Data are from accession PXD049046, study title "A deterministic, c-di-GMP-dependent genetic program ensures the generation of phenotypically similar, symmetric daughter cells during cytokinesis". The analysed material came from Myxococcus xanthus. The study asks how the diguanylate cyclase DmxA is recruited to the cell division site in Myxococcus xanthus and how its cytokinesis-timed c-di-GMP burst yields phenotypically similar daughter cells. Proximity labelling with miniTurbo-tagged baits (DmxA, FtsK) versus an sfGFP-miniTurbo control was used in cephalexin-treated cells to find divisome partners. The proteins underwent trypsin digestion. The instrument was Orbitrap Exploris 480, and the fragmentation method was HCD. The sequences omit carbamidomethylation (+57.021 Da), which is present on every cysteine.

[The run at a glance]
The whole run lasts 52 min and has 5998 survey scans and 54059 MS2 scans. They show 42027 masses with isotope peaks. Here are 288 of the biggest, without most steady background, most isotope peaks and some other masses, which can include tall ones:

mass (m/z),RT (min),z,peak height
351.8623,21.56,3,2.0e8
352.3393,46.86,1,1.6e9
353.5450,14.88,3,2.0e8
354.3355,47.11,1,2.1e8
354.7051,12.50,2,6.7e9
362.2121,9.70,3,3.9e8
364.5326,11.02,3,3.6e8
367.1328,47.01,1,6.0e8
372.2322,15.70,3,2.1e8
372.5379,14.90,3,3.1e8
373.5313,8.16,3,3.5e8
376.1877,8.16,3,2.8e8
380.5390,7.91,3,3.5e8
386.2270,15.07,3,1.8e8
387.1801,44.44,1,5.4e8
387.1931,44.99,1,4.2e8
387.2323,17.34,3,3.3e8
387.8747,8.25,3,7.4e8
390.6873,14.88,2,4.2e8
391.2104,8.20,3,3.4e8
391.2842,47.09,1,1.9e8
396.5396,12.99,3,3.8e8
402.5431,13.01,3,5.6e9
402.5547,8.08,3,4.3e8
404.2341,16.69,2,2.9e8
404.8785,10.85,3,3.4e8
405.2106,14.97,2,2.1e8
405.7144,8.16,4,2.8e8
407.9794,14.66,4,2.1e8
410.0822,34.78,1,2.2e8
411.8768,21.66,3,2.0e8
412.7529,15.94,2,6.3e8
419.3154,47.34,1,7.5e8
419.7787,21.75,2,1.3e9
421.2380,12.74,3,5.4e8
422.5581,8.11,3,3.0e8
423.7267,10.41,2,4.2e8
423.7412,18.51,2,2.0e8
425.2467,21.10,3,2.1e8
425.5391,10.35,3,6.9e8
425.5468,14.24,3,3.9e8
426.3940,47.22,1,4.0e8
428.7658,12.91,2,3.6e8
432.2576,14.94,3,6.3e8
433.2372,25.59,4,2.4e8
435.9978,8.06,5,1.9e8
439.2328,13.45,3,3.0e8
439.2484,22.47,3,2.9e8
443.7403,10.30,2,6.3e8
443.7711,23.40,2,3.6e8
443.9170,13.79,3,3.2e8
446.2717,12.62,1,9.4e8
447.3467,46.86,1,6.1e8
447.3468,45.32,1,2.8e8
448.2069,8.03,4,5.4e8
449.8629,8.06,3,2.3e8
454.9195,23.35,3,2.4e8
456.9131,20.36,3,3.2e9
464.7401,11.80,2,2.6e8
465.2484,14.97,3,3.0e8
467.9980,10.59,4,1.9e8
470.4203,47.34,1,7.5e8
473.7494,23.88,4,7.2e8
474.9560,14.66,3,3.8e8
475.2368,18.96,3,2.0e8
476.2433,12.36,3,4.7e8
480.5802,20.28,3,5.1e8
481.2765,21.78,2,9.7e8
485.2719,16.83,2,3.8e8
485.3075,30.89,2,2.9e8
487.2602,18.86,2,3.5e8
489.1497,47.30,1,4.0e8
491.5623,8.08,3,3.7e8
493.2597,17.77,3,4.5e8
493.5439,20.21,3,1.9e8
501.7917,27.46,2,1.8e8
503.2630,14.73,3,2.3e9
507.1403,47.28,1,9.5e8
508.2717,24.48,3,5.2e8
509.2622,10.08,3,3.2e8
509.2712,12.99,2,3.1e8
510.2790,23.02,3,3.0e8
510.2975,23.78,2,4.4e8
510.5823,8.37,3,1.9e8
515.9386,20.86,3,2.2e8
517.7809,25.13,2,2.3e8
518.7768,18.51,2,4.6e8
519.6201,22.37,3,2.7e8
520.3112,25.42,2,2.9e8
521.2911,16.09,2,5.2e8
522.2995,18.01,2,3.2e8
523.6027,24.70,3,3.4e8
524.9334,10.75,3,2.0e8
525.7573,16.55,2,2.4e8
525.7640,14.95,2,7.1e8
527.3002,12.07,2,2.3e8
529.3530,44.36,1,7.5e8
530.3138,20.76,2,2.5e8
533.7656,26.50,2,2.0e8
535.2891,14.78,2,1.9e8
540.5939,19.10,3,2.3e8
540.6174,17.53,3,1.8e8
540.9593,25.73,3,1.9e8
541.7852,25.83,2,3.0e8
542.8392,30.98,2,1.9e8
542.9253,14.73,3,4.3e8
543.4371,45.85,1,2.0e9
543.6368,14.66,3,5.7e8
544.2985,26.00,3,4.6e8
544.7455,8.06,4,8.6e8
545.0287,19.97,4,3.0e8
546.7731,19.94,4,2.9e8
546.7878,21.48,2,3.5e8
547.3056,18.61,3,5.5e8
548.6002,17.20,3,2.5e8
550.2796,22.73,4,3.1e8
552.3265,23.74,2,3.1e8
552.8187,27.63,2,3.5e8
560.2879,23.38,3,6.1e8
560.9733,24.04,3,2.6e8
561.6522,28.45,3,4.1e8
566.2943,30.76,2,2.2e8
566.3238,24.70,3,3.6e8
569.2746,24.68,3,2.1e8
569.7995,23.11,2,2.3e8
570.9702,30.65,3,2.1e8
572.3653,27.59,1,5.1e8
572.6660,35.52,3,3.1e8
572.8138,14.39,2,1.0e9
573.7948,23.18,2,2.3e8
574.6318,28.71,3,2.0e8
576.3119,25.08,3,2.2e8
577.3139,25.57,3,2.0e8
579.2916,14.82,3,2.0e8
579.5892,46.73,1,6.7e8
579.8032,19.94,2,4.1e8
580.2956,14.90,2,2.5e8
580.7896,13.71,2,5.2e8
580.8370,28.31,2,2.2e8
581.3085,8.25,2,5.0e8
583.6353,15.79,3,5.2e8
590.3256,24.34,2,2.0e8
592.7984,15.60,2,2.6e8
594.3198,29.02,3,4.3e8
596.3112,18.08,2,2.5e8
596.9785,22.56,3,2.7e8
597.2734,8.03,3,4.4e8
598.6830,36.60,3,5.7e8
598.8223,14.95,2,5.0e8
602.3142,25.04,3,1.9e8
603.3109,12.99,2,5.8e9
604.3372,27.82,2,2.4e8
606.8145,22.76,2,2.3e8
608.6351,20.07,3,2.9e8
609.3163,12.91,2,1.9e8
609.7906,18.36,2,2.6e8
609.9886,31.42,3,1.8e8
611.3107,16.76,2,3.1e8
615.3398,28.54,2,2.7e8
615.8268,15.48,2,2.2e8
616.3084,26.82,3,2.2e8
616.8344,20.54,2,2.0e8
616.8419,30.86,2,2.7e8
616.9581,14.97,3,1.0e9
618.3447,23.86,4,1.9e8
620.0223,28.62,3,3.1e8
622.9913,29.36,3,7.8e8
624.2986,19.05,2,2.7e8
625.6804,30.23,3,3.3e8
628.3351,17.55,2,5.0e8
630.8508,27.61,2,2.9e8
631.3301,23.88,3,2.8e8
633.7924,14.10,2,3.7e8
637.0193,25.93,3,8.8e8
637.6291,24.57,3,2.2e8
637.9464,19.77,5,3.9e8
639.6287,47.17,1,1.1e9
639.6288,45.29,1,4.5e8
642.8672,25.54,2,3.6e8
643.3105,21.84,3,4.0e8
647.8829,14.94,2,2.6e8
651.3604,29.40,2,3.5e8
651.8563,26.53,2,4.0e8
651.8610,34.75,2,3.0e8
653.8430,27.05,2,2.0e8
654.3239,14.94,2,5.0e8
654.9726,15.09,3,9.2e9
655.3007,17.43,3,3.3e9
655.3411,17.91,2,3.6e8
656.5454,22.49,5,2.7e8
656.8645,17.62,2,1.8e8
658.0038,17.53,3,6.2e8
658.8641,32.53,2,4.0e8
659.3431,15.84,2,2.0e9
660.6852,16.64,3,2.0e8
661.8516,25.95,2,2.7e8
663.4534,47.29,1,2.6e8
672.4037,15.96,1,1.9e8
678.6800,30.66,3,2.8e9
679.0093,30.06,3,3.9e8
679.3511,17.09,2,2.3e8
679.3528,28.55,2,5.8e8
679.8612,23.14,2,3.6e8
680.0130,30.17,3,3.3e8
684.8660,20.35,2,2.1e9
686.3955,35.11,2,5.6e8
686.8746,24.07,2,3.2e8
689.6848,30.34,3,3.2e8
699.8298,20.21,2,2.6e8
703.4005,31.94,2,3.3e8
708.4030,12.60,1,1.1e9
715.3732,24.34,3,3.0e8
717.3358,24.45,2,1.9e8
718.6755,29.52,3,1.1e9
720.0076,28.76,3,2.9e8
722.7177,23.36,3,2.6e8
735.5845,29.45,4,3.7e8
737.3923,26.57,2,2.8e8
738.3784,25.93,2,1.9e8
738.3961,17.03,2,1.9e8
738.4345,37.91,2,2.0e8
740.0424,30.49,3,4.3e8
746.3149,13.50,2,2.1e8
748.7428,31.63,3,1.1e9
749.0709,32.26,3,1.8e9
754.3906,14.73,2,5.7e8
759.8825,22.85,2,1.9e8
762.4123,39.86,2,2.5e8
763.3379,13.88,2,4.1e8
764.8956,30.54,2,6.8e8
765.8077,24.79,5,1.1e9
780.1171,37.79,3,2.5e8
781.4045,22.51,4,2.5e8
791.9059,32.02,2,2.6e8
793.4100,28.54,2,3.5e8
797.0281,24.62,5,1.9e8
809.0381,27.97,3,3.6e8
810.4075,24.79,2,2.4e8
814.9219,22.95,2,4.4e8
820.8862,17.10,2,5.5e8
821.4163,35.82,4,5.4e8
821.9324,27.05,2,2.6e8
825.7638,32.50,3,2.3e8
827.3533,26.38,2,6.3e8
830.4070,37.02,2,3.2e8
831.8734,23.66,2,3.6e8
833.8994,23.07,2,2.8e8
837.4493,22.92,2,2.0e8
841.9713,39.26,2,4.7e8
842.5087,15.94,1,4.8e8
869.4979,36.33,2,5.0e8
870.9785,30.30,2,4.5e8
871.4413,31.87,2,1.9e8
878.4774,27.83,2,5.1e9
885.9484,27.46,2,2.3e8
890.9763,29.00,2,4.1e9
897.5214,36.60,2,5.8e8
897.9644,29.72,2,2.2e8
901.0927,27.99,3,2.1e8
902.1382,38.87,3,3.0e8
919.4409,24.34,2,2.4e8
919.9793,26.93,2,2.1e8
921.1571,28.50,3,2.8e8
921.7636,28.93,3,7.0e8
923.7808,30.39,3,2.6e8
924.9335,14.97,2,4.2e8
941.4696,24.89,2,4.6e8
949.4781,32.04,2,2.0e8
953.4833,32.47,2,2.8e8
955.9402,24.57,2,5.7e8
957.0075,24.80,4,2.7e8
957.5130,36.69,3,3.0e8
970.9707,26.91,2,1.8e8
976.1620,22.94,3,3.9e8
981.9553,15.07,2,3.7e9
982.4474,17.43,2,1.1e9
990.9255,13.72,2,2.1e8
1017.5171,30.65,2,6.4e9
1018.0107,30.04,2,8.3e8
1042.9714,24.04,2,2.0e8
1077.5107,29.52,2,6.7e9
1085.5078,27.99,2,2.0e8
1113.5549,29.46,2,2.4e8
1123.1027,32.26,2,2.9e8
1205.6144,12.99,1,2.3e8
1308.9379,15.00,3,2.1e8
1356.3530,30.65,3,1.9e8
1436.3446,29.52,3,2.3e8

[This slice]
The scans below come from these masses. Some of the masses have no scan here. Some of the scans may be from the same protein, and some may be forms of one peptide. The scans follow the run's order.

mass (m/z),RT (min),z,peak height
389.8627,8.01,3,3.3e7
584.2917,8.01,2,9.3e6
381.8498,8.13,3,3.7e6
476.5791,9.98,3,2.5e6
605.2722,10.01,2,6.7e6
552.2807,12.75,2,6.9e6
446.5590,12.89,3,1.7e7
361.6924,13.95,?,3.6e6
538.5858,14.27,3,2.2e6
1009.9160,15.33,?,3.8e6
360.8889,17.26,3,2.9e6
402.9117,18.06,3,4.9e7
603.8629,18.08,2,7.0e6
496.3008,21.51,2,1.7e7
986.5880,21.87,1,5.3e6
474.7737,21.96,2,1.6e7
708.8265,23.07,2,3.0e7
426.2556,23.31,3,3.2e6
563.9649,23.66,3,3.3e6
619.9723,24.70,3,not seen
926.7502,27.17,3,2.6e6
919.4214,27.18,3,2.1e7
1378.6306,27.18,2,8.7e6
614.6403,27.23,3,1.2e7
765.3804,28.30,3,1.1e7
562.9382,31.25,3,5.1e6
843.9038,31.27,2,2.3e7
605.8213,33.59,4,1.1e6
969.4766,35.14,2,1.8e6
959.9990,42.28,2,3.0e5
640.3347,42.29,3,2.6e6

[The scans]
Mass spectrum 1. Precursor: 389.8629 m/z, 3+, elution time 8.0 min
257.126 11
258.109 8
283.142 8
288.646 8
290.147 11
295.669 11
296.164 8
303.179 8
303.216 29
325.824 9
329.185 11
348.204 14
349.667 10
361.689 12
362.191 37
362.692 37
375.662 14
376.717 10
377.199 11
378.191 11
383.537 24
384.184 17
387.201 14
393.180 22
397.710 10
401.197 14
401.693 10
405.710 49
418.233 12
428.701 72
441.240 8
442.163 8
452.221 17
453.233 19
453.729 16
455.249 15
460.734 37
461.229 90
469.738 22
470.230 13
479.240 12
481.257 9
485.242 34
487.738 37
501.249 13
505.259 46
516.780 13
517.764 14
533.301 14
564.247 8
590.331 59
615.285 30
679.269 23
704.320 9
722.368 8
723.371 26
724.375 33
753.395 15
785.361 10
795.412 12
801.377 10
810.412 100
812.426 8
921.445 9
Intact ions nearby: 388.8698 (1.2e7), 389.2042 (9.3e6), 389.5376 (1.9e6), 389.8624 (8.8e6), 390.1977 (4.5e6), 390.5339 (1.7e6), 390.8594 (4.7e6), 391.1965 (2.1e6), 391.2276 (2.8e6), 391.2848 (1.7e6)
Peak identities: y2 +KR = 303.216; y4 +TE = 533.301; y5 +G = 590.331; y5^2 = 295.669; y6 +Y = 753.395; y6^2 = 377.199; y7 +G = 810.412; y7^2 = 405.710; y8^2 +Q = 469.738; y9^2 +A = 505.259; y8-NH3 = 921.445; y8-H2O^2 = 460.734; y8-NH3^2 = 461.229; prec-NH3^3 = 384.184; internal AQG = 257.126
Best match: SAAQGYGTEKR
Match confidence: firm
From: PrkA protein (prkA, Q1D060)

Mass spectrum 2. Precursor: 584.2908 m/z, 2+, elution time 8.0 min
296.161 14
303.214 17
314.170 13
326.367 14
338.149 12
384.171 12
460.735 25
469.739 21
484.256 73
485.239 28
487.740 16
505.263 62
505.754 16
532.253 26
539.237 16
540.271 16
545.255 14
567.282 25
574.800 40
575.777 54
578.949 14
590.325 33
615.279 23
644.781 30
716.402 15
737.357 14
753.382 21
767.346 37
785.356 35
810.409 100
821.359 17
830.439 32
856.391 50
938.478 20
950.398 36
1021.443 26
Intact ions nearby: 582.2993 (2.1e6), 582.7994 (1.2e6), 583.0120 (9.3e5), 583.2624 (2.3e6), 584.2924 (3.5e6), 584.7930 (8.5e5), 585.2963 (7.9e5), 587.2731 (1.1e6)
The same neutral mass as scan 1, in a different charge state and at about the same time. The peaks in common include that scan's y2, y5, y6, y7, y8^2 and y9^2.
Peak identities: y2 +KR = 303.214; y5 +GTE = 590.325; y6 +Y = 753.382; y7 +G = 810.409; y8 +Q = 938.478; y8^2 = 469.739; y9^2 +A = 505.263; y8-H2O^2 = 460.735; y10-NH3^2 = 532.253; prec-NH3^2 = 575.777
Best match: SAAQGYGTEKR
Match confidence: firm
From: PrkA protein (prkA, Q1D060)

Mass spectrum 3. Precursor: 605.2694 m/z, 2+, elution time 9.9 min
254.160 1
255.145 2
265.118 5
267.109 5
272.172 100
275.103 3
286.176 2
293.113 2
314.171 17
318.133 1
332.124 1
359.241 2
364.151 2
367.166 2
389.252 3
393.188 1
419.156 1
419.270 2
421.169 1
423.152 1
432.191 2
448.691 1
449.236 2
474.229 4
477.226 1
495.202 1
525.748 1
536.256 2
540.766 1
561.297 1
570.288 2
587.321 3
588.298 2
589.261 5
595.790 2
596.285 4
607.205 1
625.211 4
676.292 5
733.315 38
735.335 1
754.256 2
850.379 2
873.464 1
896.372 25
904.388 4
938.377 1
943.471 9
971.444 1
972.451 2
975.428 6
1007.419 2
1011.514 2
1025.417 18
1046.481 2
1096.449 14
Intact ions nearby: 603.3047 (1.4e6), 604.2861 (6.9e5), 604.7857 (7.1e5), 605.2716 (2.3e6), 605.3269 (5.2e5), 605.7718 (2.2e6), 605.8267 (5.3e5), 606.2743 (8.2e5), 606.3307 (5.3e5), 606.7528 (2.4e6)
Peak identities: y2 +PR = 272.172; y4 +SD = 474.229; y5 +D = 589.261; y6 +S = 676.292; y7 +G = 733.315; y7^2 = 367.166; y8 +Y = 896.372; y8^2 = 448.691; y9 +E = 1025.417; y10 +A = 1096.449; b3 +IAE = 314.171; b4 +Y = 477.226; b9 = 938.377; y2-H2O = 254.160; y2-NH3 = 255.145; y9-H2O = 1007.419; a3 = 286.176; a4 = 449.236; internal EY-CO = 265.118; internal EY-H2O = 275.103; internal EY = 293.113; internal AEY = 364.151; internal AEYG = 421.169; internal YGSD = 423.152
Best match: IAEYGSDSDPR
Match confidence: good
From: PrkA protein (prkA, Q1D060)

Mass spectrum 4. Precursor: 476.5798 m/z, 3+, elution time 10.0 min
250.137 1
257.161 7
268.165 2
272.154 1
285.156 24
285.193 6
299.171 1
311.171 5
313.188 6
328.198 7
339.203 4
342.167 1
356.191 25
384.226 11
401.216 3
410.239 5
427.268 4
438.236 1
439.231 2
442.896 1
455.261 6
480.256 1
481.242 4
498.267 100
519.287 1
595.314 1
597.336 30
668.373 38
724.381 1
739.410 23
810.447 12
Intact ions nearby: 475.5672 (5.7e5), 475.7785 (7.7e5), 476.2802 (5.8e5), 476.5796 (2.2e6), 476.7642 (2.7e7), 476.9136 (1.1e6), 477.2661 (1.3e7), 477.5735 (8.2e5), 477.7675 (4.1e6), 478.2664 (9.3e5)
Peak identities: y4 = 519.287; y10^2 = 595.314; y11^3 +H = 442.896; b4 = 439.231
Best match: THSLINNEDTRK
Match confidence: good
From: PrkA protein (prkA, Q1D060)
Likely also present: AAAAAVPPER, 2+, precursor 476.76. Ions: b4 = 285.156; b5 = 356.191; y3 = 401.216; b6 = 455.261; y4 = 498.267; y5 = 597.336; y6 = 668.373; y7 = 739.410; y8 = 810.447

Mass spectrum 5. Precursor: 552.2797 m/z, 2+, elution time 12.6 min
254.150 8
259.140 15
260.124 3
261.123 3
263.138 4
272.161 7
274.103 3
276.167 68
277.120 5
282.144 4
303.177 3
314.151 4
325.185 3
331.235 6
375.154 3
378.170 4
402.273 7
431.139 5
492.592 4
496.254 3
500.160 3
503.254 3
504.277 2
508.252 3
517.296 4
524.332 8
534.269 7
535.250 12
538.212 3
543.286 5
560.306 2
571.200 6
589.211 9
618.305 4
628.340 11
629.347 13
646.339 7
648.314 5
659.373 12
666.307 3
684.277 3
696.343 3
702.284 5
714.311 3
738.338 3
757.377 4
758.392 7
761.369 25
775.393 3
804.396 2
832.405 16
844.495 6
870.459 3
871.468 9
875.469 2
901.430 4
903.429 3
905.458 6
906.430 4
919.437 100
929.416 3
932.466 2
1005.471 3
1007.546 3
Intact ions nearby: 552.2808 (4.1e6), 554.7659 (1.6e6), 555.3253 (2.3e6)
Peak identities: y3 +IAK = 331.235; y4 +A = 402.273; y5 +D = 517.296; y6 +E = 646.339; y7 +D = 761.369; y8 +A = 832.405; y9 +S = 919.437; b3 +AIS = 272.161; b7 = 702.284; y6-H2O = 628.340; y9-H2O = 901.430; y10-NH3^2 = 508.252; b3-H2O = 254.150; b4-H2O = 325.185; b7-H2O = 684.277; prec-H2O^2 = 543.286; internal SAD = 274.103; internal ADED = 431.139
Best match: AISADEDAIAK
Match confidence: good
From: PrkA protein (prkA, Q1D060)

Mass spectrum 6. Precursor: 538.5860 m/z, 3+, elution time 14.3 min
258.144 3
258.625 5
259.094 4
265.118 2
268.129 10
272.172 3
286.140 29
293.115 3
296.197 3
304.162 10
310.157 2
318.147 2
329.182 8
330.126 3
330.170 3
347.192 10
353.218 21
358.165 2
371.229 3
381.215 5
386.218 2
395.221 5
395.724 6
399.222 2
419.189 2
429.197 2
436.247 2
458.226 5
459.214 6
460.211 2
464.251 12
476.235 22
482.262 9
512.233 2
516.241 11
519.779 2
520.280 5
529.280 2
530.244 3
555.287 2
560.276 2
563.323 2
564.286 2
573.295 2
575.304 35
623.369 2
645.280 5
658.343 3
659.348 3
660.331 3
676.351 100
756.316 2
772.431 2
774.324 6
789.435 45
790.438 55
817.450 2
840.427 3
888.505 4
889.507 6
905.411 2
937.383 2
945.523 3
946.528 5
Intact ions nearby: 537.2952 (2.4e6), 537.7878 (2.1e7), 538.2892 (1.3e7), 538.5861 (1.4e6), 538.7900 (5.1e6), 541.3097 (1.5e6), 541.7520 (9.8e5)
Peak identities: y2 +ER = 304.162; y3 +D = 419.189; y4 +P = 516.241; y4^2 = 258.625; y5 +E = 645.280; y6 +E = 774.324; y7 +Y = 937.383; b5 = 564.286; b7 +LY = 840.427; y6-H2O = 756.316; b6-H2O = 659.348; b6-NH3 = 660.331; b8-H2O^2 = 476.235
Best match: NKYTGLYEEPDER
Match confidence: good
From: PrkA protein (prkA, Q1D060)
Likely also present: EGVITVEEAK, 2+, precursor 537.79. Ions: b3 = 286.140; y3 = 347.192; b4 = 399.222; y5 = 575.304; y6 = 676.351; y7 = 789.435; y8 = 888.505; y9 = 945.523

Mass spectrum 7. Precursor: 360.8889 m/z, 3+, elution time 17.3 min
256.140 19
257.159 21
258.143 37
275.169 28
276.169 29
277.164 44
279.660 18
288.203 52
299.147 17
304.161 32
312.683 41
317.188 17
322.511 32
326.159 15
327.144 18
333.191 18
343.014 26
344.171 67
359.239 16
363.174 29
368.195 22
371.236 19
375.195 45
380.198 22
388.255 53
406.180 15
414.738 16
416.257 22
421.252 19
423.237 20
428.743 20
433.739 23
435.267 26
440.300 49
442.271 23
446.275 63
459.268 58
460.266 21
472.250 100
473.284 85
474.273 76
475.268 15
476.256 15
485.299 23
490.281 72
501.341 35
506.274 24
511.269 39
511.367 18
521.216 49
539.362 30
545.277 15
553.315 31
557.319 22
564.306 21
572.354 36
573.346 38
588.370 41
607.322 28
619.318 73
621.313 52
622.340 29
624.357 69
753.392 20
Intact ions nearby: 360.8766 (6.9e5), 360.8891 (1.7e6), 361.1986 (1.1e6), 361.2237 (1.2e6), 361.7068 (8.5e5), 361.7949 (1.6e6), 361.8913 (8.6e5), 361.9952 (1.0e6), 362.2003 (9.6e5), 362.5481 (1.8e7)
Peak identities: y2 +QK = 275.169; y3 +L = 388.255; y4 +L = 501.341; y5 +S = 588.370; b3 +KHN = 380.198; y2-H2O = 257.159; y2-NH3 = 258.143; b3-NH3 = 363.174; b4-NH3 = 476.256; b8-NH3^2 = 459.268
Best match: KHNLSLLQK
Match confidence: good
From: PrkA protein (prkA, Q1D060)

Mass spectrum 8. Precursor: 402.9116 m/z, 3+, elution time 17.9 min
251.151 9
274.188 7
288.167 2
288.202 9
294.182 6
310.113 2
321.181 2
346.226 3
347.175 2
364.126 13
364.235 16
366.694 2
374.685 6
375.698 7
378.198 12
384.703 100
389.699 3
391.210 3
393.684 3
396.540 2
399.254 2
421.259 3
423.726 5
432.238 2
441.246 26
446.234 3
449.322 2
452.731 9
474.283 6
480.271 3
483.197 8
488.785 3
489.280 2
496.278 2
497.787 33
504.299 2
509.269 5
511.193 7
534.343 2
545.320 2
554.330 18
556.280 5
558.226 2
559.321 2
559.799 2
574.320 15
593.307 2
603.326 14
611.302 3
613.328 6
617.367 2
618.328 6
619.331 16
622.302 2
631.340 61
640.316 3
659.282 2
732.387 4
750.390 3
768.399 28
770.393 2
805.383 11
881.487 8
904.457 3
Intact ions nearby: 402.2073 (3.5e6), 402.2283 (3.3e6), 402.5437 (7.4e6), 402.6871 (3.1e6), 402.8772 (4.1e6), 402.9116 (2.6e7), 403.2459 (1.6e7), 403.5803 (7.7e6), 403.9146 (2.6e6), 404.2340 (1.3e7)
Peak identities: y4 = 378.198; y6 +PV = 574.320; y7 +G = 631.340; y8 +H = 768.399; y8^2 = 384.703; y9 +L = 881.487; y9^2 = 441.246; y10^2 +L = 497.787; y11^2 +I = 554.330; y7-H2O = 613.328; y8-H2O = 750.390; y8-H2O^2 = 375.698; y9-H2O^2 = 432.238; y10-H2O^2 = 488.785; y11-H2O^2 = 545.320; internal LH = 251.151; internal LLH = 364.235; internal HGPV = 391.210; internal LLHG = 421.259
Best match: VILLHGPVGSSK
Match confidence: firm
From: PrkA protein (prkA, Q1D060)
Likely also present: STLVGHDTFTK, 3+, precursor 402.54. Ions: y4 = 496.278; y5 = 611.302; y7 = 805.383; y8 = 904.457

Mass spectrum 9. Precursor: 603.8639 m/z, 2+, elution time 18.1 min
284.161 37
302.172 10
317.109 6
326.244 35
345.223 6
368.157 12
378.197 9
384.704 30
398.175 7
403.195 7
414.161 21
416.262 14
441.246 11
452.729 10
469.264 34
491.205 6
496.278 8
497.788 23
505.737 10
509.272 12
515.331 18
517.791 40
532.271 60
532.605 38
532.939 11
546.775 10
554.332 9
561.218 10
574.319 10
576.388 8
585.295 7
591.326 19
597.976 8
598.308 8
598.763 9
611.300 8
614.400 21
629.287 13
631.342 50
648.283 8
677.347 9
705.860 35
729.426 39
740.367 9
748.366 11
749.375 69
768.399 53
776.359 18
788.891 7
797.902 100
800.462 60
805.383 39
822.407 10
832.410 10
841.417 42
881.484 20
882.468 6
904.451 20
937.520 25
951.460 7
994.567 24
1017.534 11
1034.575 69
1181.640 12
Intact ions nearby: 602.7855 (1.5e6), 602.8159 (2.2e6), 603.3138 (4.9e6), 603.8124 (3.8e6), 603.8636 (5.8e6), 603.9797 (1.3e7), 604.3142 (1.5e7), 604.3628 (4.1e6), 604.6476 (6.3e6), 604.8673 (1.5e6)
The same neutral mass as scan 8, at another charge and at about the same time. The peaks in common include that scan's y6, y7, y8, y8^2, y9, y9^2, y10^2 and y11^2.
Peak identities: y4 = 378.197; y6 +PV = 574.319; y7 +G = 631.342; y8 +H = 768.399; y8^2 = 384.704; y9 +L = 881.484; y9^2 = 441.246; y10 +L = 994.567; y10^2 = 497.788; y11^2 +I = 554.332; b3 +VIL = 326.244; b5 +LH = 576.388
Best match: VILLHGPVGSSK
Match confidence: firm
From: PrkA protein (prkA, Q1D060)
Likely also present: KSPSGGDFPHADVVAVAR, 3+, precursor 603.98. Ions: y3 = 345.223; y4 = 416.262; y5 = 515.331; y6 = 614.400; b7 = 629.287; y7 = 729.426; b8 = 776.359; y8 = 800.462; y9 = 937.520; y10 = 1034.575; y11 = 1181.640

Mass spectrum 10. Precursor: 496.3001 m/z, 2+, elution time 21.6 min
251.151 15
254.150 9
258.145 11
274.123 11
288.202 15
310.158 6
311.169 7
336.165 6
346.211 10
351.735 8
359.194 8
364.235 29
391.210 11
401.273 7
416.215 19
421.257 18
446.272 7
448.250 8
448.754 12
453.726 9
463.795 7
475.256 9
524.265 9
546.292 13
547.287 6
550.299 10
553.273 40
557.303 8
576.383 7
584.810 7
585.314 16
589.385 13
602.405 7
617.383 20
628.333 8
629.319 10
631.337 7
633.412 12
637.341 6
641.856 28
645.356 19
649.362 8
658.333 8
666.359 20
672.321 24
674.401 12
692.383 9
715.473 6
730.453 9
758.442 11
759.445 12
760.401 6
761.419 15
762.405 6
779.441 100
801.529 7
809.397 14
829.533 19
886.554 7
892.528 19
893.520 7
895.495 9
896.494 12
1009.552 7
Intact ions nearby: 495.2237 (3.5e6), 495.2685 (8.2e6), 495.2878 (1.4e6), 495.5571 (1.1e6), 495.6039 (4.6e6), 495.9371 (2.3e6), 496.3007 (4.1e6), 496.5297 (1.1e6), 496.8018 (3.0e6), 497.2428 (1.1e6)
Relative to scan 8, this peptide measures about 215.13 Da lighter. Shifted by that mass: that scan's y6 to 359.194 (y4 here), y7 to 416.215 (y5 here), y8 to 553.273 (y6 here), y9 to 666.359 (y7 here).
Peak identities: y4 = 359.194; y5 +G = 416.215; y6 +H = 553.273; y7 +L = 666.359; y8 +L = 779.441; y9 +I = 892.528; b5 = 576.383; b6 +G = 633.412; b8 +PV = 829.533; b9 +G = 886.554; internal GPV = 254.150; internal LLH = 364.235; internal HGPV = 391.210; internal LLHG = 421.257
Best match: VILLHGPVGS
Match confidence: firm
From: PrkA protein (prkA, Q1D060)

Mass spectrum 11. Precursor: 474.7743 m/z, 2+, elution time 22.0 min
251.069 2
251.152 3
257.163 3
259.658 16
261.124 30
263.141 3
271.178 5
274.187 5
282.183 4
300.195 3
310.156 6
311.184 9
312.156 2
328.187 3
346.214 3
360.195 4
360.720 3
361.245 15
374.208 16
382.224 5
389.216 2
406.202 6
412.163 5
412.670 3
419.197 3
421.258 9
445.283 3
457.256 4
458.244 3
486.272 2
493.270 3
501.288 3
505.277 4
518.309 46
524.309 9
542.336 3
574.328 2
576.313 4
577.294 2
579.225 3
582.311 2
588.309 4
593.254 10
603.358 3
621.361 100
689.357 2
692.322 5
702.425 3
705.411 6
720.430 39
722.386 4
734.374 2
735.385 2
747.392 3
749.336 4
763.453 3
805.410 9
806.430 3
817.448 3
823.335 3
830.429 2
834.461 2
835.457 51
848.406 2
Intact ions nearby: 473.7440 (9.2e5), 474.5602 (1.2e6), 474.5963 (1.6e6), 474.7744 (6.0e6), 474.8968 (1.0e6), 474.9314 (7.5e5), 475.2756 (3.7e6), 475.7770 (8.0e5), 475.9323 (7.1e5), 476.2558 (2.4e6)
Peak identities: y3 +ITK = 361.245; y4 +Y = 524.309; y5 +P = 621.361; y5^2 = 311.184; y6 +V = 720.430; y6^2 = 360.720; y7 +D = 835.457; b3 +IDV = 328.187; b5 +PY = 588.309; y6-H2O = 702.425; y7-H2O = 817.448; a3 = 300.195; internal PY = 261.124; internal DVP = 312.156; internal VPY = 360.195; internal PYI = 374.208
Best match: IDVPYITK
Match confidence: firm
From: PrkA protein (prkA, Q1D060)

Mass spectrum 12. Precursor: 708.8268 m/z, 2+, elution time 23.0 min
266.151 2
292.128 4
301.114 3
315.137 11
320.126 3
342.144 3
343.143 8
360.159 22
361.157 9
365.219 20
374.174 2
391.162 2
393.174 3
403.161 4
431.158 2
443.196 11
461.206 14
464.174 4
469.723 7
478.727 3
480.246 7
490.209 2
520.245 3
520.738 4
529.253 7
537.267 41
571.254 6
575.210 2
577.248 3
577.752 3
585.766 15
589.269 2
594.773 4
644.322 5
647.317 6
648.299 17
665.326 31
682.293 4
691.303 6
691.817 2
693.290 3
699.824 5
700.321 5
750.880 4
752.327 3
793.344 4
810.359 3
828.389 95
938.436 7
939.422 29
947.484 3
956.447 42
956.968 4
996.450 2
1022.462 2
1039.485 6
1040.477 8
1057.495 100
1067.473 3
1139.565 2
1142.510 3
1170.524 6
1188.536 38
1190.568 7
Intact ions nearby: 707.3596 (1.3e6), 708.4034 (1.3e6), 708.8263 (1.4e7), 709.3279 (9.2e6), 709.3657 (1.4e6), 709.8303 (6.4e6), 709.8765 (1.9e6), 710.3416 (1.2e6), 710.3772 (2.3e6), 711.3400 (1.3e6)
Peak identities: y3 +FAK = 365.219; y4 +D = 480.246; y5 +G = 537.267; y6 +Q = 665.326; y7 +Y = 828.389; y8 +Q = 956.447; y8^2 = 478.727; y9 +T = 1057.495; y9^2 = 529.253; y10 +M = 1188.536; y10^2 = 594.773; b3 +DLM = 360.159; b4 +T = 461.206; b5 +Q = 589.269; b6 +Y = 752.327; y5-NH3 = 520.245; y6-H2O = 647.317; y6-NH3 = 648.299; y8-H2O = 938.436; y8-NH3 = 939.422; y8-H2O^2 = 469.723; y9-H2O = 1039.485; y9-NH3 = 1040.477; y9-NH3^2 = 520.738; y10-H2O = 1170.524; y10-H2O^2 = 585.766; b4-H2O = 443.196; b5-H2O = 571.254; prec-H2O^2 = 699.824; prec-NH3^2 = 700.321; internal QY = 292.128; internal QGD = 301.114; internal GDF = 320.126; internal MTQ-H2O = 343.143; internal MTQ = 361.157; internal GDFA = 391.162; internal TQY = 393.174; internal YQGD = 464.174
Best match: DLMTQYQGDFAK
Match confidence: firm
From: PrkA protein (prkA, Q1D060)

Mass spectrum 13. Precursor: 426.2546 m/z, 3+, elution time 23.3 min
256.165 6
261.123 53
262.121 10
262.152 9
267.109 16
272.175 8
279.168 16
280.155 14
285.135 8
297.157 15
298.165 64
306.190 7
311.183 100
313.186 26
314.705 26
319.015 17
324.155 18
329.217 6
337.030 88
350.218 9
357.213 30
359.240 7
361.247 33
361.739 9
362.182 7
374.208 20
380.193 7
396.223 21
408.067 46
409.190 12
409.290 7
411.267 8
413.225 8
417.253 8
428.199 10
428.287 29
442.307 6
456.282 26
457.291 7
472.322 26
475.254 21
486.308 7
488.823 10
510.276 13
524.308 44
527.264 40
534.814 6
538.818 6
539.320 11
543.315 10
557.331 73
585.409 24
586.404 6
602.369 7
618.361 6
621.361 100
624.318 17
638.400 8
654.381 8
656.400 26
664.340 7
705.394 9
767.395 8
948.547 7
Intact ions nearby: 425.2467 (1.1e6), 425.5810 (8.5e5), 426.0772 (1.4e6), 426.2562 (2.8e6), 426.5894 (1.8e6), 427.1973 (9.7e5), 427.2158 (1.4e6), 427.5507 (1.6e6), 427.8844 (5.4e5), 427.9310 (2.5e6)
Compared with scan 11, the neutral mass is about 328.21 Da heavier. Shared peaks include scan 11's y3, y4, y5 and y5^2. Shifted by that mass: that scan's b3 to 656.400 (b6 here).
Peak identities: y3 +ITK = 361.247; y4 +Y = 524.308; y5 +P = 621.361; y5^2 = 311.183; y8 +IDV = 948.547; y9^2 +K = 538.818; b3 +TVK = 329.217; b4 +I = 442.307; b5 +D = 557.331; b5^2 = 279.168; b6 +V = 656.400; b5-H2O = 539.320; internal KID = 357.213; internal PYI = 374.208; internal VKID = 456.282; internal PYIT = 475.254
Best match: TVKIDVPYITK
Match confidence: firm
From: PrkA protein (prkA, Q1D060)

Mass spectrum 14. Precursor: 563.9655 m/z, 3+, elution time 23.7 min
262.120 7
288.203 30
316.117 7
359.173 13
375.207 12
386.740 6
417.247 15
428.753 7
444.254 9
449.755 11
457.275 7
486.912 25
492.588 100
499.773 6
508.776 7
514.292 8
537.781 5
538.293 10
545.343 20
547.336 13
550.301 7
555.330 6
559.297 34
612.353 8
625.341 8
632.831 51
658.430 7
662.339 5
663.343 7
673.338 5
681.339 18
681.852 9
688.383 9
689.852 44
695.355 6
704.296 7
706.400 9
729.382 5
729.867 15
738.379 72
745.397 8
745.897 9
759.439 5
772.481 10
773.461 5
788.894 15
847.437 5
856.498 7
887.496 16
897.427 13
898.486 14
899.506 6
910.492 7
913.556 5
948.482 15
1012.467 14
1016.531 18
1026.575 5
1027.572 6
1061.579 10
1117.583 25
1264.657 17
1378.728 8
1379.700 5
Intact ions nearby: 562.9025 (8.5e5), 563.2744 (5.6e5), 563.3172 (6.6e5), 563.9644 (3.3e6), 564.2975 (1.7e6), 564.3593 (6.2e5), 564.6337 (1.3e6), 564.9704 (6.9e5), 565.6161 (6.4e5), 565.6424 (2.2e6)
Peak identities: y2 +LR = 288.203; y3 +E = 417.247; y4 +K = 545.343; y5 +I = 658.430; y6 +N = 772.481; y6^2 = 386.740; y7 +D = 887.496; y7^2 = 444.254; y8 +E = 1016.531; y8^2 = 508.776; y9 +T = 1117.583; y9^2 = 559.297; y10 +F = 1264.657; y10^2 = 632.831; y11^2 +N = 689.852; y12^2 +P = 738.379; y12^3 = 492.588; y8-H2O^2 = 499.773; y11-NH3^2 = 681.339; y12-H2O^2 = 729.382; y12-NH3^2 = 729.867; internal NF = 262.120; internal PNF = 359.173
Best match: TLPNFTEDNIKELR
Match confidence: firm
From: PrkA protein (prkA, Q1D060)

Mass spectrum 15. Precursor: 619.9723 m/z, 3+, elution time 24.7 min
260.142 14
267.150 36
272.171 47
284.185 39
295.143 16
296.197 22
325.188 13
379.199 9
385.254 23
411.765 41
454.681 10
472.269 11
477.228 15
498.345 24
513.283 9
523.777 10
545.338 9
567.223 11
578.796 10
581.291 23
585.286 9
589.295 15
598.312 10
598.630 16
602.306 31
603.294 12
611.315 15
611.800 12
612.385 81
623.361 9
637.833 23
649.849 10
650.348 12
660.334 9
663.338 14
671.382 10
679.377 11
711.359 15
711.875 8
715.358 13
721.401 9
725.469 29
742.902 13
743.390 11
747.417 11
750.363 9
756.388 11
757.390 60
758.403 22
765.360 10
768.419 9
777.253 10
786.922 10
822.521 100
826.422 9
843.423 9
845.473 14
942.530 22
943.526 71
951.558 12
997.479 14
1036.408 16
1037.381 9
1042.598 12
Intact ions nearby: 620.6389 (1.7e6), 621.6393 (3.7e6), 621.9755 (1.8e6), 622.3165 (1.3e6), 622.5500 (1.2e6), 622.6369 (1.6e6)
Peak identities: y2 +PR = 272.171; y3 +I = 385.254; y4 +L = 498.345; y5 +N = 612.385; y6 +L = 725.469; y7 +P = 822.521; y7^2 = 411.765; y8 +E = 951.558; y11^2 +MNE = 663.338; y12^2 +P = 711.875; b8 = 1036.408; b9^2 +P = 567.223; internal PLN = 325.188
Best match: M[+15.9949]KCPMNEEPLNLIPR
Match confidence: tentative
Other contenders: MKCPM[+15.9949]NEEPLNLIPR, tentative
From: PrkA protein (prkA, Q1D060)

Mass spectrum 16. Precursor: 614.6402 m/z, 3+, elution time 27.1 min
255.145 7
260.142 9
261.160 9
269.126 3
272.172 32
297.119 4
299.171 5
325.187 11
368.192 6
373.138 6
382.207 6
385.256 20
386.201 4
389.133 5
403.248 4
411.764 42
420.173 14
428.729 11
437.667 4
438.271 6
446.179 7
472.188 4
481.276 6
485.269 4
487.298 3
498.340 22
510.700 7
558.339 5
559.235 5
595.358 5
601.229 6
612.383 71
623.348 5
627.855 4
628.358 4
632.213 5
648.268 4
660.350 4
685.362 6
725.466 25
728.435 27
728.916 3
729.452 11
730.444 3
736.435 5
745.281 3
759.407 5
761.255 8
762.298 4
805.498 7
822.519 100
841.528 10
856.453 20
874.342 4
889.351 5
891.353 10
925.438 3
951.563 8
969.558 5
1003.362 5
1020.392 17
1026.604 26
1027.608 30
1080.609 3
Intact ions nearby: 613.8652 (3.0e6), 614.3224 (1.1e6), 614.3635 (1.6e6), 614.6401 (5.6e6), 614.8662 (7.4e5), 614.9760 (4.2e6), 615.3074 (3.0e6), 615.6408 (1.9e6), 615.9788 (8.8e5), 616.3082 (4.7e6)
Peak identities: y2 +PR = 272.172; y3 +I = 385.256; y4 +L = 498.340; y5 +N = 612.383; y6 +L = 725.466; y7 +P = 822.519; y7^2 = 411.764; y8 +E = 951.563; y9 +E = 1080.609; b2 +MK = 260.142; b3 +C = 420.173; b5 +PM = 648.268; b7 +NE = 891.353; b7^2 = 446.179; b8 +E = 1020.392; b8^2 = 510.700; y2-NH3 = 255.145; y5-NH3 = 595.358; y7-NH3 = 805.498; y7-NH3^2 = 403.248; b6-NH3 = 745.281; b7-NH3^2 = 437.667; b8-NH3 = 1003.362; internal PLN = 325.187; internal NEE = 373.138; internal CPM = 389.133; internal PLNL = 438.271; internal PMNE = 472.188; internal PMNEE = 601.229
Best match: MKCPMNEEPLNLIPR
Match confidence: firm
From: PrkA protein (prkA, Q1D060)
Likely also present: TVGGALLGAAGALR, 2+, precursor 613.87. Ions: b5 = 386.201; y5 = 487.298; y6 = 558.339; y9 = 841.528; y12 = 1026.604

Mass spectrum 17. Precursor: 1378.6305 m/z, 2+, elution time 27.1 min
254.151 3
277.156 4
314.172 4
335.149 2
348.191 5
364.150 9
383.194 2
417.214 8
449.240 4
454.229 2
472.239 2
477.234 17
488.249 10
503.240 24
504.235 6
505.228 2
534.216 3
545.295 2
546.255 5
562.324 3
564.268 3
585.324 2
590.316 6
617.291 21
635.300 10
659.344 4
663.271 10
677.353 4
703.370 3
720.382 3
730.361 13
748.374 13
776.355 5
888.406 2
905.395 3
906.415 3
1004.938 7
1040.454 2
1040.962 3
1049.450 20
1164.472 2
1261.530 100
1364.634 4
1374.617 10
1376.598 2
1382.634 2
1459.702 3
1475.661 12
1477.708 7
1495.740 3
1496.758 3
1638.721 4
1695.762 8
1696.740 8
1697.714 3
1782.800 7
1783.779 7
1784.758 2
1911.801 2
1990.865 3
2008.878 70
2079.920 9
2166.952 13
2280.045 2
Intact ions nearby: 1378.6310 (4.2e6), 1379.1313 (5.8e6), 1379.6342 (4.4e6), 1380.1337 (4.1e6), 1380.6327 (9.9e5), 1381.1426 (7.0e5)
Peak identities: y2 +CR = 335.149; y4 +PA = 503.240; y5 +C = 663.271; y6 +L = 776.355; y7 +E = 905.395; y9 +GS = 1049.450; y10 +D = 1164.472; y11 +P = 1261.530; y12 +I = 1374.617; y13 +T = 1475.661; y14 +Y = 1638.721; y15 +G = 1695.762; y16 +S = 1782.800; y17 +E = 1911.801; y18 +P = 2008.878; y18^2 = 1004.938; y19 +A = 2079.920; y19^2 = 1040.454; y20 +S = 2166.952; y21 +L = 2280.045; b2 +IY = 277.156; b3 +A = 348.191; b4 +E = 477.234; b5 +L = 590.316; b6 +S = 677.353; b7 +A = 748.374; b13 = 1382.634; b14 +I = 1495.740; y18-H2O = 1990.865; b6-H2O = 659.344; b13-H2O = 1364.634; b14-H2O = 1477.708; a4 = 449.240; a5 = 562.324; internal AEL = 314.172; internal YAE = 364.150; internal IPDG = 383.194; internal PESGY = 534.216; y19^2 iso1 = 1040.962
Best match: IYAELSAPESGYTIPDGSELCPACR
Match confidence: firm
From: PrkA protein (prkA, Q1D060)

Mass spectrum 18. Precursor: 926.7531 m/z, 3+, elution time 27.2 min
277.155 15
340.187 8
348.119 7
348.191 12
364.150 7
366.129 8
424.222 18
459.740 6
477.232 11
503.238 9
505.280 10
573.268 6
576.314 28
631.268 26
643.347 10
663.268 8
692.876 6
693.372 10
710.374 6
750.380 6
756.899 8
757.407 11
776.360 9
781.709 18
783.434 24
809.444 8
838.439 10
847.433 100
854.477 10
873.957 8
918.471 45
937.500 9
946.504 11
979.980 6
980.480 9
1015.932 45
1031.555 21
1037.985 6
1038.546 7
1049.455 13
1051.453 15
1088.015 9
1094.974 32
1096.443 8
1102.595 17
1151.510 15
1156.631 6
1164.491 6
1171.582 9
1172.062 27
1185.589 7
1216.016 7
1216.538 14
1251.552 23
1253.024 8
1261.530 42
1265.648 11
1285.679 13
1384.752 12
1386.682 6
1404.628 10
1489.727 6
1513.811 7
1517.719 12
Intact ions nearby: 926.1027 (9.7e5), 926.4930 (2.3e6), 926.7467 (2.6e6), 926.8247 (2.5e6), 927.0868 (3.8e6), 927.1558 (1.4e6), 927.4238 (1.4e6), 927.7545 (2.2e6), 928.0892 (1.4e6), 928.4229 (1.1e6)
Compared with scan 17, this peptide measures about 21.99 Da heavier. Recurring here: that scan's b3, b4, y4, y5, y6, y9, y10 and y11. Shifted by that mass, divided by the ion's charge: scan 17's b13 to 1404.628, b14 to 1517.719, y18^2 to 1015.932, y19^2 to 1051.453.
Peak identities: y4 = 503.238; y5 +C = 663.268; y6 +L = 776.360; y9 +GSE = 1049.455; y10 +D = 1164.491; y11 +P = 1261.530; y11^2 = 631.268; y18^2 = 1015.932; y19^2 +A = 1051.453; y20^2 +S = 1094.974; y21^2 +L = 1151.510; y22^2 +E = 1216.016; y23^2 +A = 1251.552; b2 +IY = 277.155; b3 +A = 348.191; b4 +E = 477.232; b13 = 1404.628; b14 +I = 1517.719; a14 = 1489.727; internal YAE = 364.150
Best match: IYAELSAPESGYTIPDGSELCPACR with a sodium ion in place of a proton (+21.982 Da); the site is not settled
Match confidence: good
From: PrkA protein (prkA, Q1D060)

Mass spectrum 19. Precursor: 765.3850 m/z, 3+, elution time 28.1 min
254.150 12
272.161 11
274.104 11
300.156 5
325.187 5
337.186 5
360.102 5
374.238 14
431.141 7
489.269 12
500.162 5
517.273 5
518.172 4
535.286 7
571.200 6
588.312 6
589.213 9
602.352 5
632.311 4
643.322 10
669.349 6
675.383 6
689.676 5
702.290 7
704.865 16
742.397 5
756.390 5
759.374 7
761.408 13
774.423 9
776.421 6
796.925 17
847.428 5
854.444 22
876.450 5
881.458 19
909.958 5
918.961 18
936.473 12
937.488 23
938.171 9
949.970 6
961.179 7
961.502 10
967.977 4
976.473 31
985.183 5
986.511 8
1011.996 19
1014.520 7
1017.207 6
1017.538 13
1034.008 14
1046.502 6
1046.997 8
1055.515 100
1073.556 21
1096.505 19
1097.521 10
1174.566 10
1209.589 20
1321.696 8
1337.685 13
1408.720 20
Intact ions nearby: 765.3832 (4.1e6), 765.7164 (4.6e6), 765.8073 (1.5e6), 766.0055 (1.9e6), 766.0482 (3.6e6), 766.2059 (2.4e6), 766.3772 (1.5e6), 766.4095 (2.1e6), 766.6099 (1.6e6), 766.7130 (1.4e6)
Peak identities: y3 +NIK = 374.238; y4 +D = 489.269; y5 +I = 602.352; y8 +GNY = 936.473; y9 +C = 1096.505; y10 +L = 1209.589; y11 +K = 1337.685; y11^2 = 669.349; y12 +A = 1408.720; y12^2 = 704.865; y13^2 +I = 761.408; y14^2 +A = 796.925; y15^2 +D = 854.444; y16^2 +E = 918.961; y17^2 +D = 976.473; y18^2 +A = 1011.996; y19^2 +S = 1055.515; b3 +AIS = 272.161; b7 = 702.290; y16-H2O^2 = 909.958; y17-NH3^2 = 967.977; y19-H2O^2 = 1046.502; y19-NH3^2 = 1046.997; b3-H2O = 254.150; b4-H2O = 325.187; prec-H2O^3 = 759.374; internal SAD = 274.104; internal DAI = 300.156; internal DED = 360.102; internal ADED = 431.141
Best match: AISADEDAIAKLCGNYIDNIK
Match confidence: firm
From: PrkA protein (prkA, Q1D060)

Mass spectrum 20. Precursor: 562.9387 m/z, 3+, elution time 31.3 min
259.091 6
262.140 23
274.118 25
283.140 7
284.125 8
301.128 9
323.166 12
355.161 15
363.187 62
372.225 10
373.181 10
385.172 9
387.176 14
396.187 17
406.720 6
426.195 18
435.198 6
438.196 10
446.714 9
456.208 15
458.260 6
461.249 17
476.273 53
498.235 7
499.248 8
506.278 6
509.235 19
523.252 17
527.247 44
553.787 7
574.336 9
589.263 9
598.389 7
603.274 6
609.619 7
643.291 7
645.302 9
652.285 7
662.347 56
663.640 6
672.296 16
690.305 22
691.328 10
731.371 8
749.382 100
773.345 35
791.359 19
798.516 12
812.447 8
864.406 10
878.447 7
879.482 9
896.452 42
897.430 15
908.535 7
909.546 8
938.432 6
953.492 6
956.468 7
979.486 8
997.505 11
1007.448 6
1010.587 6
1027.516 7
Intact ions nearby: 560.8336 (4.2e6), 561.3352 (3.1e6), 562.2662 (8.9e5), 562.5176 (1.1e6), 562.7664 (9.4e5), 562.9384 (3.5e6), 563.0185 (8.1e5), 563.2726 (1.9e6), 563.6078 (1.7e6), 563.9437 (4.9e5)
Peak identities: y2 +DK = 262.140; y3 +T = 363.187; y4 +L = 476.273; y5 +W = 662.347; y6 +S = 749.382; y7 +F = 896.452; y8 +T = 997.505; y8^2 = 499.248; b4 = 385.172; b5 +A = 456.208; b6 +A = 527.247; b7 +Y = 690.305; b8 +T = 791.359; b9 +F = 938.432; y4-H2O = 458.260; y5-NH3^2 = 323.166; y6-H2O = 731.371; y7-H2O = 878.447; y8-H2O = 979.486; b5-H2O = 438.196; b6-H2O = 509.235; b7-H2O = 672.296; b8-H2O = 773.345; b10-H2O = 1007.448; internal SW = 274.118; internal PEG = 284.125; internal PEGA = 355.161; internal PEGAA = 426.195; internal PEGAAY = 589.263
Best match: TPEGAAYTFSWLTDK
Match confidence: firm
From: PrkA protein (prkA, Q1D060)
Likely also present: GSIYHSHSFDATMTHIAGWK, 4+, precursor 562.27. Ions: y4 = 461.249; y5 = 574.336; b6 = 645.302; y7 = 812.447

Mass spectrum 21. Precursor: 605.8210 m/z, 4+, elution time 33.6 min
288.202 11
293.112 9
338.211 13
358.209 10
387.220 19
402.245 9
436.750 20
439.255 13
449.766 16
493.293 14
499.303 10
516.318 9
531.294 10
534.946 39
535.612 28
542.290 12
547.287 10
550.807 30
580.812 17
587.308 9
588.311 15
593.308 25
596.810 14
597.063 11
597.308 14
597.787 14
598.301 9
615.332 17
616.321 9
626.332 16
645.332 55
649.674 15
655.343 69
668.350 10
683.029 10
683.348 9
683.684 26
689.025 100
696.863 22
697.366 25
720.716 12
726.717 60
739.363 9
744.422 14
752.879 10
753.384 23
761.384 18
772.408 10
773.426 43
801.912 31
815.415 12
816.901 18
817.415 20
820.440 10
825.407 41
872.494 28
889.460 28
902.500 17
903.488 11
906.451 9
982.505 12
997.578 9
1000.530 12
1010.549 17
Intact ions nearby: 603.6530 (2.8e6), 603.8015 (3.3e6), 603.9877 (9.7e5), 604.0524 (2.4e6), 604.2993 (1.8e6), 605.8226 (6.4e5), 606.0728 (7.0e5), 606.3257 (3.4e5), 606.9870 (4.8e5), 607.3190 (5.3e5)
Peak identities: y3 +VQR = 402.245; y4 +E = 531.294; y5 +N = 645.332; y6 +K = 773.426; y6^2 = 387.220; y7 +V = 872.494; y7^2 = 436.750; y8^2 +I = 493.293; y9^2 +D = 550.807; y10^2 +E = 615.332; y11^2 +Y = 696.863; y12^2 +E = 761.384; y13^2 +Q = 825.407; y14^2 +K = 889.460; y14^3 = 593.308; y15^3 +V = 626.332; y16^2 +S = 982.505; y16^3 = 655.343; y17^3 +T = 689.025; y18^3 +L = 726.717; y9-NH3^2 = 542.290; y12-NH3^2 = 752.879; y13-NH3^2 = 816.901; b3-H2O = 338.211; b4-H2O = 439.255; b9-H2O = 1010.549; b10-H2O^2 = 587.308; b14-H2O^2 = 815.415; internal EY = 293.112; y11^2 iso1 = 697.366
Best match: ELLTSVKQEYEDIVKNEVQR
Match confidence: firm
From: PrkA protein (prkA, Q1D060)

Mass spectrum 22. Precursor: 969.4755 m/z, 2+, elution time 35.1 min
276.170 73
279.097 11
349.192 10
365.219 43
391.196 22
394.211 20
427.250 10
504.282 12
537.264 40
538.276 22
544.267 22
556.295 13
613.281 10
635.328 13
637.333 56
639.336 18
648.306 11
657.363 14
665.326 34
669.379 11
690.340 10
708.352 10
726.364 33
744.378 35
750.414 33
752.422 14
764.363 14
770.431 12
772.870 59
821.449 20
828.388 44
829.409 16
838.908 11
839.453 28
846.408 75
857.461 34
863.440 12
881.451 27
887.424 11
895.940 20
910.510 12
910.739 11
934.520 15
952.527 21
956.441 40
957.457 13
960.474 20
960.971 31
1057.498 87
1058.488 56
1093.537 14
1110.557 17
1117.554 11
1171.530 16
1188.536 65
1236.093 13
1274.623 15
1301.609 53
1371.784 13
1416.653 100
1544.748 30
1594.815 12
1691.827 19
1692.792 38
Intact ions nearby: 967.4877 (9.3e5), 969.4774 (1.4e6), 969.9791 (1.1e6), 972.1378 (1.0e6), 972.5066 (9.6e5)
Relative to scan 12, the neutral mass is about 521.30 Da heavier. The peaks in common include scan 12's y3, y5, y6, y7, y8, y9 and y10. Shifted by that mass: that scan's b3 to 881.451 (b7 here), b5 to 1110.557 (b9 here).
Peak identities: y3 +FAK = 365.219; y5 +GD = 537.264; y6 +Q = 665.326; y7 +Y = 828.388; y8 +Q = 956.441; y9 +T = 1057.498; y10 +M = 1188.536; y11 +L = 1301.609; y12 +D = 1416.653; y13 +K = 1544.748; y13^2 = 772.870; y14 +F = 1691.827; y14^2 = 846.408; y15^2 +V = 895.940; b3 +FVF = 394.211; b5 +KD = 637.333; b6 +L = 750.414; b7 +M = 881.451; b9 +TQ = 1110.557; y6-NH3 = 648.306; y10-NH3 = 1171.530; y13-NH3^2 = 764.363; b7-H2O = 863.440; b9-NH3 = 1093.537; b15-H2O^2 = 887.424; prec-H2O^2 = 960.474; prec-NH3^2 = 960.971; internal FK = 276.170; internal FKD = 391.196; internal FKDL = 504.282
Best match: FVFKDLMTQYQGDFAK
Match confidence: firm
From: PrkA protein (prkA, Q1D060)

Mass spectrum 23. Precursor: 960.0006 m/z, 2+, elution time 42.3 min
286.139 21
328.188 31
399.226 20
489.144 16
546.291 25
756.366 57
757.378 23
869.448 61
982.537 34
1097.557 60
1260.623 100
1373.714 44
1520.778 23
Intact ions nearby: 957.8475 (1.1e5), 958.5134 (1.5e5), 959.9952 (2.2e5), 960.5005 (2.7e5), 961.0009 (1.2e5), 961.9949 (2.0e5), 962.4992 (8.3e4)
Peak identities: y7 = 756.366; y8 +L = 869.448; y9 +L = 982.537; y10 +D = 1097.557; y11 +Y = 1260.623; y12 +L = 1373.714; y13 +F = 1520.778; b3 +LDV = 328.188; b4 +A = 399.226; b5 +F = 546.291; internal DVA = 286.139
Best match: LDVAFLYDLLGASQEHK
Match confidence: firm
From: PrkA protein (prkA, Q1D060)

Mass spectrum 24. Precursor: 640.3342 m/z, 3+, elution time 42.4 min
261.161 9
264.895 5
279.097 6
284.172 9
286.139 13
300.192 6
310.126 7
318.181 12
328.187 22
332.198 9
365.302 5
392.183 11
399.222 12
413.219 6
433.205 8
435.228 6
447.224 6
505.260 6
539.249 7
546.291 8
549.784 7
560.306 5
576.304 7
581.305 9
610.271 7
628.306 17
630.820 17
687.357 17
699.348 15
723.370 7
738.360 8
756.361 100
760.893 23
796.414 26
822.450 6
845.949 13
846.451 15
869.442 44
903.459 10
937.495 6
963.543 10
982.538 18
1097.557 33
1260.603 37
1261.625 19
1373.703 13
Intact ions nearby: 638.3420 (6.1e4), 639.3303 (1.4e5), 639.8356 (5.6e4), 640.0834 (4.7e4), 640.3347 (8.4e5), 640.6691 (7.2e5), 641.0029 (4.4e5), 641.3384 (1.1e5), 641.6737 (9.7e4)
Same neutral mass as scan 23, in a different charge state and at about the same time. Shared peaks include that scan's b4, b5, y7, y8, y9, y10, y11 and y12.
Peak identities: y2 +HK = 284.172; y3 +E = 413.219; y5 +SQ = 628.306; y6 +A = 699.348; y7 +G = 756.361; y8 +L = 869.442; y8^2 = 435.228; y9 +L = 982.538; y10 +D = 1097.557; y11 +Y = 1260.603; y11^2 = 630.820; y12 +L = 1373.703; y12^2 = 687.357; y13^2 +F = 760.893; y14^2 +A = 796.414; y15^2 +V = 845.949; y16^2 +D = 903.459; b3 +LDV = 328.187; b4 +A = 399.222; b5 +F = 546.291; b7 +LY = 822.450; y7-H2O = 738.360; a3 = 300.192; internal FL = 261.161; internal YD = 279.097; internal DVA = 286.139; internal VAF = 318.181; internal AFL = 332.198; internal LYD = 392.183; internal FLYD = 539.249; y15^2 iso1 = 846.451
Best match: LDVAFLYDLLGASQEHK
Match confidence: firm
From: PrkA protein (prkA, Q1D060)

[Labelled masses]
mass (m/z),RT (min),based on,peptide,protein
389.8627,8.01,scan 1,SAAQGYGTEKR,prkA
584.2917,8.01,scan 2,SAAQGYGTEKR,prkA
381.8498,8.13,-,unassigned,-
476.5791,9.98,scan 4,THSLINNEDTRK,prkA
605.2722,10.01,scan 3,IAEYGSDSDPR,prkA
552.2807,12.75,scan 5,AISADEDAIAK,prkA
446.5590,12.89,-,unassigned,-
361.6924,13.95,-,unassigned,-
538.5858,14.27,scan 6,NKYTGLYEEPDER,prkA
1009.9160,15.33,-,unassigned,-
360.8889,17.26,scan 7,KHNLSLLQK,prkA
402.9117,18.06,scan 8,VILLHGPVGSSK,prkA
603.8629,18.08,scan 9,VILLHGPVGSSK,prkA
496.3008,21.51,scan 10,VILLHGPVGS,prkA
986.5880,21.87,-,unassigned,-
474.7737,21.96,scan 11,IDVPYITK,prkA
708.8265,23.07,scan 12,DLMTQYQGDFAK,prkA
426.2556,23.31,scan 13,TVKIDVPYITK,prkA
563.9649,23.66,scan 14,TLPNFTEDNIKELR,prkA
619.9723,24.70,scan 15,M[+15.9949]KCPMNEEPLNLIPR (site uncertain),prkA
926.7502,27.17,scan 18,"IYAELSAPESGYTIPDGSELCPACR, carrying a sodium ion in place of a proton (+21.982 Da) at an undetermined site",prkA
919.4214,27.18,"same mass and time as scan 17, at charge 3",IYAELSAPESGYTIPDGSELCPACR,prkA
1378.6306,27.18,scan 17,IYAELSAPESGYTIPDGSELCPACR,prkA
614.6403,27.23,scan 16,MKCPMNEEPLNLIPR,prkA
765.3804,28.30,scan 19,AISADEDAIAKLCGNYIDNIK,prkA
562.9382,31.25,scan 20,TPEGAAYTFSWLTDK,prkA
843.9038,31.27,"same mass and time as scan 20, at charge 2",TPEGAAYTFSWLTDK,prkA
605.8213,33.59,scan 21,ELLTSVKQEYEDIVKNEVQR,prkA
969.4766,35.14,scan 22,FVFKDLMTQYQGDFAK,prkA
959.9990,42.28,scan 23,LDVAFLYDLLGASQEHK,prkA
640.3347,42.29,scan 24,LDVAFLYDLLGASQEHK,prkA

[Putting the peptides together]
- Scans 1, 2, 3, 4, 5, 6, 7, 8, 9, 10, 11, 12, 13, 14, 15, 16, 17, 18, 19, 20, 21, 22, 23 and 24: 19 peptides of PrkA protein (prkA, Q1D060). These scans cover residues 104-126, 143-157, 169-183, 189-229, 274-284, 308-324, 364-374, 418-426, 434-447, 495-506, 510-550 and 560-572 of its 687 residues.